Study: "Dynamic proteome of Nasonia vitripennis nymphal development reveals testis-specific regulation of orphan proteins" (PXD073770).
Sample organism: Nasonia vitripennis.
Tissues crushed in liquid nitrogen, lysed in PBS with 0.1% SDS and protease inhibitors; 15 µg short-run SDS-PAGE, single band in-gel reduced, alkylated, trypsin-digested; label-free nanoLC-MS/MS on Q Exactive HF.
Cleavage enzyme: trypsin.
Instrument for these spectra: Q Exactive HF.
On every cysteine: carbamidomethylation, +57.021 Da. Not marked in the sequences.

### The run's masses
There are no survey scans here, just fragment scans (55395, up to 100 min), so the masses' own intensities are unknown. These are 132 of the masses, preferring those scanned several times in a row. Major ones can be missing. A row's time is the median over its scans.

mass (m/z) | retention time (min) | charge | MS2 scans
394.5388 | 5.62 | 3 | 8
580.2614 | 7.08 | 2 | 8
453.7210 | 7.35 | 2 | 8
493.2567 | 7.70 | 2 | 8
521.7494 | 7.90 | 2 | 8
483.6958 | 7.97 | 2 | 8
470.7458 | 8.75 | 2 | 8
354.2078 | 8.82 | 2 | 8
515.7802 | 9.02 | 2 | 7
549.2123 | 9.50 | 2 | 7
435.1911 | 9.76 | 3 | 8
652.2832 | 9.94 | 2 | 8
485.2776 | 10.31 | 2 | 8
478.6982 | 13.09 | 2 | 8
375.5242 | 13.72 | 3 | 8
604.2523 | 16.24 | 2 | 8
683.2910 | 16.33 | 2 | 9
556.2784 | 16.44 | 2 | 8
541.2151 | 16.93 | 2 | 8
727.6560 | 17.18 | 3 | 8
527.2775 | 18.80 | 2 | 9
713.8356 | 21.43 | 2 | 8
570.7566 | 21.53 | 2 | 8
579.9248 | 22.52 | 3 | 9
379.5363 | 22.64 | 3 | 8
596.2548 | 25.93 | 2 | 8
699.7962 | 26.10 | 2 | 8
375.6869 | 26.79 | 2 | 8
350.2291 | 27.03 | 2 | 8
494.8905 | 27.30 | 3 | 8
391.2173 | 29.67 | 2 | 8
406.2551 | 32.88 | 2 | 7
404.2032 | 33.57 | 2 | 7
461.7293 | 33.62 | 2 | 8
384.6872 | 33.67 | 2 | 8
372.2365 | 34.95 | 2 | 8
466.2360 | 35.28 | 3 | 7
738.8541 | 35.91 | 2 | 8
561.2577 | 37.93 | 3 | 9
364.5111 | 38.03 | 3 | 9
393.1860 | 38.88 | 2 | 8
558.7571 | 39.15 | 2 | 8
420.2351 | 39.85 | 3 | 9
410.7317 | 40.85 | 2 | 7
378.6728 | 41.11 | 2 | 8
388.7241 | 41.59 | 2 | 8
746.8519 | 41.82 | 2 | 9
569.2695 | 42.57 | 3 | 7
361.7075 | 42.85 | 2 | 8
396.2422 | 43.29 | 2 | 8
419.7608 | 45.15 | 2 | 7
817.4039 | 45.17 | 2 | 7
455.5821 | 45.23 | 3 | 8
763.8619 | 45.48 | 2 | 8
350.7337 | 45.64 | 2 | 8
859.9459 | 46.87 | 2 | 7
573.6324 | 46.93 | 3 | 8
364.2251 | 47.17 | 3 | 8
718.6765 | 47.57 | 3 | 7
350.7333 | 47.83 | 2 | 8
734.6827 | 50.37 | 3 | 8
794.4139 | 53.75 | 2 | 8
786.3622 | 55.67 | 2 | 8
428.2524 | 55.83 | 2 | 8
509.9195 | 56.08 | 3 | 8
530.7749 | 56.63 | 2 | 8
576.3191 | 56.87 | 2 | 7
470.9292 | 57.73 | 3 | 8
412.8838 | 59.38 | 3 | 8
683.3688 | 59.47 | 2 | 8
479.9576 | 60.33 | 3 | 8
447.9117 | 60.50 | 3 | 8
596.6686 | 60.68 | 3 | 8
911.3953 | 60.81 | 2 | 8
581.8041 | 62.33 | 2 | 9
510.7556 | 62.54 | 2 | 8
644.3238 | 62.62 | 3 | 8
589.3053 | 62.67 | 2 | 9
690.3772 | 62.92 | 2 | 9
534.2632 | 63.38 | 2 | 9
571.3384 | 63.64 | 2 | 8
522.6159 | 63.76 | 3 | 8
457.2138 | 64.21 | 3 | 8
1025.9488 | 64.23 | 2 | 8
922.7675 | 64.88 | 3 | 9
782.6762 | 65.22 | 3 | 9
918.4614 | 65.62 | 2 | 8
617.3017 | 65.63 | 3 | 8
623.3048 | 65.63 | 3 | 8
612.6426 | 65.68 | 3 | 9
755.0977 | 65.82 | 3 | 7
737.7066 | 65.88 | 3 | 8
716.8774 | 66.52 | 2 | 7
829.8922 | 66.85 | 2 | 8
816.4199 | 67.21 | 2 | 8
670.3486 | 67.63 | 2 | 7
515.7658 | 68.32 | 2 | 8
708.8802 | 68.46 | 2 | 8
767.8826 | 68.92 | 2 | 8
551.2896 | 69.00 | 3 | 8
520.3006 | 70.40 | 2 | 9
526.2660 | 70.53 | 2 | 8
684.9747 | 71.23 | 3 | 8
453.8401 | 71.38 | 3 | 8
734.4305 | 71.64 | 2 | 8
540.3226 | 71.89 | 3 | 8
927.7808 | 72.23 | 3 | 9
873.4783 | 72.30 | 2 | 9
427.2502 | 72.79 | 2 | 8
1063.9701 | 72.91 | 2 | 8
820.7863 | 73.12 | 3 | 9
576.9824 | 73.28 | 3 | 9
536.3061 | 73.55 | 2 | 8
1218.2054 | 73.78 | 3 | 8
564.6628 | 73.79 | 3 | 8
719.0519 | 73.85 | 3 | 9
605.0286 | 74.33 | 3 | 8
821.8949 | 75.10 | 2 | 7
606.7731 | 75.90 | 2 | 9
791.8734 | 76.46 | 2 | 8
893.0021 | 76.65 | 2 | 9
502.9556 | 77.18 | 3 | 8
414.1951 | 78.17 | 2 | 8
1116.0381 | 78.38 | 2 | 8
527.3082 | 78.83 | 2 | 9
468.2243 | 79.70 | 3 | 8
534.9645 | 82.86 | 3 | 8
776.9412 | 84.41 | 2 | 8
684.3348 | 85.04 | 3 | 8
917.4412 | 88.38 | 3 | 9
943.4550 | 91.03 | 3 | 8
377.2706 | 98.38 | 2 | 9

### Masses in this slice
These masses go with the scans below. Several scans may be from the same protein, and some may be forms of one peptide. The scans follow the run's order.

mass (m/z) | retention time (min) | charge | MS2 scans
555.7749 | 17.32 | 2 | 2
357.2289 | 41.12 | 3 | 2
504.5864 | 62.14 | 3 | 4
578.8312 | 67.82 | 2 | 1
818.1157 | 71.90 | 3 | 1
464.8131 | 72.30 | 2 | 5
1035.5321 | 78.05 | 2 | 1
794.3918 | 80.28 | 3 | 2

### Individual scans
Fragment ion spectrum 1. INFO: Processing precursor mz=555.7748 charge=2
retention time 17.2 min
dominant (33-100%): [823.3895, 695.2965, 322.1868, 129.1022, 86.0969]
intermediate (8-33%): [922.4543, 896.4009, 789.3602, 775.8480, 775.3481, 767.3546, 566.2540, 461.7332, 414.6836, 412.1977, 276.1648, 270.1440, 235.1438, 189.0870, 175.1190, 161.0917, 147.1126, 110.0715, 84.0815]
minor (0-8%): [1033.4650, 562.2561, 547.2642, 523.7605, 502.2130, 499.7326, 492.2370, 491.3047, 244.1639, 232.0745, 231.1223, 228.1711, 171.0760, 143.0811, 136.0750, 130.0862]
Fragment assignments:
175.1190 → y1
322.1868 → y2
566.2540 → y4
695.2965 → y5
823.3895 → y6
412.1977 → y6^2
922.4543 → y7
461.7332 → y7^2
189.0870 → b2
789.3602 → b7
171.0760 → b2-H2O
270.1440 → b3-H2O
161.0917 → a2
547.2642 → prec-NH3^2
228.1711 → internal VK
502.2130 → internal KEED
84.0815 → imm. K-NH3
Sequences that fit:
- STVKEEDFR - 99%

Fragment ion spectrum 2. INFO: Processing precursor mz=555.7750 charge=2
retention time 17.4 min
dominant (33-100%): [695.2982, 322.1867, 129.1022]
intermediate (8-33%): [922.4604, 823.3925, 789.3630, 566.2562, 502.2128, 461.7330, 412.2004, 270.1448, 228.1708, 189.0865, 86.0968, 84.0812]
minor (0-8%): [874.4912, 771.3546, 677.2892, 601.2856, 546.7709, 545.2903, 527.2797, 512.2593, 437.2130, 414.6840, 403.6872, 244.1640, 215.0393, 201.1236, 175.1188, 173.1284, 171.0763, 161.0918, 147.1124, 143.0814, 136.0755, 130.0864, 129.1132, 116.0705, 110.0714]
Same precursor as scan 1 and at about the same time. Shared peaks include that scan's y1, y2, y4, y5, y6, y6^2, y7 and y7^2.
Fragment assignments:
175.1188 → y1
322.1867 → y2
437.2130 → y3
566.2562 → y4
695.2982 → y5
823.3925 → y6
412.2004 → y6^2
922.4604 → y7
461.7330 → y7^2
512.2593 → y8^2
189.0865 → b2
545.2903 → b5
789.3630 → b7
677.2892 → y5-H2O
403.6872 → y6-NH3^2
171.0763 → b2-H2O
270.1448 → b3-H2O
527.2797 → b5-H2O
771.3546 → b7-H2O
161.0918 → a2
546.7709 → prec-H2O^2
173.1284 → internal TV-CO
201.1236 → internal TV
228.1708 → internal VK
502.2128 → internal KEED
84.0812 → imm. K-NH3
129.1132 → imm. R
Sequences that fit:
- STVKEEDFR - 99%

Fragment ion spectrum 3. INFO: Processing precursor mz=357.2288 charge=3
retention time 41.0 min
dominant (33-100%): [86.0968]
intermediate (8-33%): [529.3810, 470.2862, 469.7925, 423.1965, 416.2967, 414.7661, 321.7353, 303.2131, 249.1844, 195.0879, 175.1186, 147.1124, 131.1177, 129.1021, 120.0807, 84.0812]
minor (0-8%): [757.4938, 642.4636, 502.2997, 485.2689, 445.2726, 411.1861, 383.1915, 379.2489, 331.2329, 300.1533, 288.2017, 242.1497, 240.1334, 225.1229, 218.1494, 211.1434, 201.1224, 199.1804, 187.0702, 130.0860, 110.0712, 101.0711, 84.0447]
Fragment assignments:
175.1186 → y1
303.2131 → y2
416.2967 → y3
529.3810 → y4
642.4636 → y5
321.7353 → y5^2
757.4938 → y6
379.2489 → y6^2
414.7661 → y7^2
242.1497 → b2
469.7925 → y8-H2O^2
470.2862 → y8-NH3^2
225.1229 → b2-NH3
411.1861 → b4-NH3
187.0702 → internal AD
300.1533 → internal ADI
84.0447 → imm. Q-NH3
84.0812 → imm. K-NH3
86.0968 → imm. L/I
101.0711 → imm. Q
Sequences that fit:
- LQADIILKR - 99%
Probably co-isolated: GHLDFGNLAK, 3+, precursor 357.86. Ions: y1 147.1124, b2 195.0879, y2 218.1494, y3 331.2329, b4 423.1965, y4 445.2726, y5 502.2997

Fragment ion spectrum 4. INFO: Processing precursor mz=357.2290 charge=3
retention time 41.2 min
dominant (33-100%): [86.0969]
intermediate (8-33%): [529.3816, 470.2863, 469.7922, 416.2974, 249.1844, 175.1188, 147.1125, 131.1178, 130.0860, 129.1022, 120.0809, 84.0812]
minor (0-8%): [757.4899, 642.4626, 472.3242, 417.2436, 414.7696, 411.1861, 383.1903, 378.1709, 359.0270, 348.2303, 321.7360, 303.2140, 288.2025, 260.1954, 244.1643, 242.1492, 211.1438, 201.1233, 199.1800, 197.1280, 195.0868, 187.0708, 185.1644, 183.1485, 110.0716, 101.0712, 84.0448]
The same precursor as scan 3 and at about the same time. The peaks in common include that scan's y1, y2, y3, y4, y5, y5^2, y6 and y7^2.
Fragment assignments:
175.1188 → y1
303.2140 → y2
416.2974 → y3
529.3816 → y4
642.4626 → y5
321.7360 → y5^2
757.4899 → y6
414.7696 → y7^2
242.1492 → b2
469.7922 → y8-H2O^2
470.2863 → y8-NH3^2
411.1861 → b4-NH3
187.0708 → internal AD
84.0448 → imm. Q-NH3
84.0812 → imm. K-NH3
86.0969 → imm. L/I
101.0712 → imm. Q
Sequences that fit:
- LQADIILKR - 99%

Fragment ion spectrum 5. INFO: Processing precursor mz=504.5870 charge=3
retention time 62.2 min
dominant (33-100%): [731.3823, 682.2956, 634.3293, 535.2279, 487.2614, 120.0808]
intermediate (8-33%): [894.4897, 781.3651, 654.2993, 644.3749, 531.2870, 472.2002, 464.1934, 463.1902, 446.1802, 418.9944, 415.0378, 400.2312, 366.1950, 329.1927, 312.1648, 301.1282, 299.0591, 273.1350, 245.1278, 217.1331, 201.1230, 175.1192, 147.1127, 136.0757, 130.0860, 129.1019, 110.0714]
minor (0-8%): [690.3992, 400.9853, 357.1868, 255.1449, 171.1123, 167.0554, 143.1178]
Fragment assignments:
175.1192 → y1
329.1927 → y3
400.2312 → y4
487.2614 → y5
634.3293 → y6
731.3823 → y7
366.1950 → y7^2
301.1282 → b2
464.1934 → b3
535.2279 → b4
682.2956 → b5
781.3651 → b6
255.1449 → y2-NH3
312.1648 → y3-NH3
357.1868 → y7-H2O^2
446.1802 → b3-H2O
273.1350 → a2
654.2993 → a5
217.1331 → internal PF-CO
245.1278 → internal PF
110.0714 → imm. H
120.0808 → imm. F
136.0757 → imm. Y
Sequences that fit:
- HYYAFVPFSAGPR - 99%

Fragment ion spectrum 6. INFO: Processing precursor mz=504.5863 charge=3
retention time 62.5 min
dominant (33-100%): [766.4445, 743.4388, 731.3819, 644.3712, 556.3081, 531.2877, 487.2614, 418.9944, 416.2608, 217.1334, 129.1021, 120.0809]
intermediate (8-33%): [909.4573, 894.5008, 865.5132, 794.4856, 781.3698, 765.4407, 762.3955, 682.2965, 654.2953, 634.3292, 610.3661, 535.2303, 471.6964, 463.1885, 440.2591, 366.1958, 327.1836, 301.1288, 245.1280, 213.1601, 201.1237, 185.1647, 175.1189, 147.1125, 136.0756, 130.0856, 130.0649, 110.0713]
Same precursor as scan 5 and at about the same time. Recurring here: that scan's b4, b5, b6, y1, y5, y6, y7 and y7^2.
Fragment assignments:
175.1189 → y1
487.2614 → y5
634.3292 → y6
731.3819 → y7
366.1958 → y7^2
301.1288 → b2
535.2303 → b4
682.2965 → b5
781.3698 → b6
110.0713 → imm. H
120.0809 → imm. F
136.0756 → imm. Y
Sequences that fit:
- HYYAFVPFSAGPR - 99%
Probably co-isolated: AGKIDAPLVLDQLR, 3+, precursor 503.63. Ions: y3 416.2608, y4 531.2877, b6 556.3081, y5 644.3712, y6 743.4388, b8 766.4445, b9 865.5132

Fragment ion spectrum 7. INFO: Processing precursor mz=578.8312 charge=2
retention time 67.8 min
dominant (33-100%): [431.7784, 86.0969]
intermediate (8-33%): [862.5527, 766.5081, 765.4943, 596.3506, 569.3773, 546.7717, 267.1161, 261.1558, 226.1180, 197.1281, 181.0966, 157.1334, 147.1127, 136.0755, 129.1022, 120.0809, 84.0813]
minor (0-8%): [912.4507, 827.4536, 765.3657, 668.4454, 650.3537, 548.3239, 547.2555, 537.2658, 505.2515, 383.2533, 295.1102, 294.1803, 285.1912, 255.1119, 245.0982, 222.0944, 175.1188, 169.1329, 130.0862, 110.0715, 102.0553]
Fragment assignments:
175.1188 → y1
569.3773 → y5
285.1912 → y5^2
668.4454 → y6
765.4943 → y7
383.2533 → y7^2
862.5527 → y8
431.7784 → y8^2
295.1102 → b2
267.1161 → a2
169.1329 → internal PV-CO
197.1281 → internal PV
294.1803 → internal PPV
86.0969 → imm. L/I
136.0755 → imm. Y
Sequences that fit:
- MYPPVPIIAR - 99%

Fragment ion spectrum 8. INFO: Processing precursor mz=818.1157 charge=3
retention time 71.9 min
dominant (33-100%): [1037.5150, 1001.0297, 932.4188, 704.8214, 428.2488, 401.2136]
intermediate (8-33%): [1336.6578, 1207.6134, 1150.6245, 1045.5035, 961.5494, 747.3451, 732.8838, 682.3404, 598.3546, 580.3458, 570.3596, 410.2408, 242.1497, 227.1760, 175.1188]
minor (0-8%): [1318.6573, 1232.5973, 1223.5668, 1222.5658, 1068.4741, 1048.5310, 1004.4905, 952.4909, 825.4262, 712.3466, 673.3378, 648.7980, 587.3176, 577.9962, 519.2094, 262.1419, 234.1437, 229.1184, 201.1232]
Fragment assignments:
175.1188 → y1
401.2136 → y3
587.3176 → y5
747.3451 → y6
932.4188 → y8
1045.5035 → y9
242.1497 → b3
Sequences that fit:
- GALSAITKPTPISAVLGQCSVPER - 90%
Probably co-isolated: GLKEGLPDLSSYLDK, 2+, precursor 817.94. Ions: y2 262.1419, b4 428.2488, b6 598.3546, y6 712.3466, y9 1037.5150, y11 1207.6134, y12 1336.6578

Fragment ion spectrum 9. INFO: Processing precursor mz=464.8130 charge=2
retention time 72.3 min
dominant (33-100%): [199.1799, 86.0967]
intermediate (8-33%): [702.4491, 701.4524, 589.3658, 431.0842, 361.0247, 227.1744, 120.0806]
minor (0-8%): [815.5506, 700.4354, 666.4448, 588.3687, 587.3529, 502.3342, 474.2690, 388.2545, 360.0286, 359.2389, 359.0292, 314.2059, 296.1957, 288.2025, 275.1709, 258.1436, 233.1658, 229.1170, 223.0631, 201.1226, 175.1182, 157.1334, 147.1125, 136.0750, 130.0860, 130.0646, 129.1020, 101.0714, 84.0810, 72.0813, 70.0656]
Fragment assignments:
175.1182 → y1
288.2025 → y2
502.3342 → y4
589.3658 → y5
702.4491 → y6
227.1744 → b2
199.1799 → a2
201.1226 → internal LS
296.1957 → internal LLS-H2O
314.2059 → internal LLS
86.0967 → imm. L/I
Sequences that fit:
- ILLSTILR - 99%
Probably co-isolated: LDLIDIAR, 2+, precursor 464.78. Ions: b2 229.1170, y3 359.2389, y4 474.2690, y5 587.3529, y6 700.4354

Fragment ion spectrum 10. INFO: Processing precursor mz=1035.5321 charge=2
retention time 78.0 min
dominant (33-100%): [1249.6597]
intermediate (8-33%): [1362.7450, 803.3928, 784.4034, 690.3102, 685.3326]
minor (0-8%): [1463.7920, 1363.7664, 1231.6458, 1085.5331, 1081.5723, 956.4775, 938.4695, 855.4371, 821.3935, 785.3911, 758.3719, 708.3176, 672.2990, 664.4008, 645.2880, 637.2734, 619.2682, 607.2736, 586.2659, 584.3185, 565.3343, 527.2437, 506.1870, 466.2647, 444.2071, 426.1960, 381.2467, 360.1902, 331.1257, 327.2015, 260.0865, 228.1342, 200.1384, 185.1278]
Fragment assignments:
466.2647 → y4
565.3343 → y5
664.4008 → y6
1081.5723 → y10
1249.6597 → y12
1362.7450 → y13
1463.7920 → y14
185.1278 → b2
444.2071 → b5
607.2736 → b6
708.3176 → b7
821.3935 → b8
1231.6458 → y12-H2O
426.1960 → b5-H2O
690.3102 → b7-H2O
803.3928 → b8-H2O
260.0865 → internal SGD
331.1257 → internal ASGD
586.2659 → internal PAGCTV
Sequences that fit:
- LASGDYTIPAGCTVVVATFK - 90%

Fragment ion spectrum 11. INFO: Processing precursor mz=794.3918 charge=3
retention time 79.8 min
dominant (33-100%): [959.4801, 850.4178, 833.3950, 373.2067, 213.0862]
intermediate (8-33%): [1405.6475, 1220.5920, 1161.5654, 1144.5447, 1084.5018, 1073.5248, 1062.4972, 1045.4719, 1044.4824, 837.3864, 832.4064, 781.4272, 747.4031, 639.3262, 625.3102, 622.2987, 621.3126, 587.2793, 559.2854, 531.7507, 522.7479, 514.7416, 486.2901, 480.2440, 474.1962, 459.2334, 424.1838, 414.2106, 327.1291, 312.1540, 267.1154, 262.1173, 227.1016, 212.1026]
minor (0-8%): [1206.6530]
Fragment assignments:
373.2067 → y3
486.2901 → y4
747.4031 → y6
959.4801 → y8
480.2440 → y8^2
1073.5248 → y9
1220.5920 → y10
639.3262 → b5
850.4178 → b7
1062.4972 → b9
531.7507 → b9^2
1161.5654 → b10
459.2334 → b4-NH3
621.3126 → b5-H2O
622.2987 → b5-NH3
832.4064 → b7-H2O
833.3950 → b7-NH3
1044.4824 → b9-H2O
1045.4719 → b9-NH3
522.7479 → b9-H2O^2
1144.5447 → b10-NH3
1405.6475 → b12-NH3
212.1026 → internal PN
213.0862 → internal PD
227.1016 → internal PE
262.1173 → internal FN
312.1540 → internal PDV
327.1291 → internal NPD
414.2106 → internal HIY
424.1838 → internal PNPD
474.1962 → internal FNPD
587.2793 → internal PDNFL
Sequences that fit:
- QPHIYPNPDVFNPDNFLPEK - 90%

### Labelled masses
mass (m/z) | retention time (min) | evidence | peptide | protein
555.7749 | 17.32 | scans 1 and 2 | STVKEEDFR | Cytochrome P450 (A0A7M6UVW5)
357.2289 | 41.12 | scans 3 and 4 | LQADIILKR | Cytochrome P450 (A0A7M6UVW5)
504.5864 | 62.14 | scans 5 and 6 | HYYAFVPFSAGPR | Cytochrome P450 (A0A7M6UVW5)
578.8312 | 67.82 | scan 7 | MYPPVPIIAR | Cytochrome P450 (A0A7M6UVW5)
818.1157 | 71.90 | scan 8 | GALSAITKPTPISAVLGQCSVPER | E3 UFM1-protein ligase 1 homolog (A0A7M7G7S8)
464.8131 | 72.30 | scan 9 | ILLSTILR | Cytochrome P450 (A0A7M6UVW5)
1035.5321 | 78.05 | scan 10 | LASGDYTIPAGCTVVVATFK | Cytochrome P450 (A0A7M6UVW5)
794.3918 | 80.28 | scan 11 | QPHIYPNPDVFNPDNFLPEK | Cytochrome P450 (A0A7M6UVW5)

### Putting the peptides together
- Scans 1, 2, 3, 4, 5, 6, 7, 9, 10 and 11: 7 peptides of Cytochrome P450 (100120501, A0A7M6UVW5). These scans cover residues 422-431, 439-458, 462-481, 486-498, 512-519 and 525-542 of its 561 residues.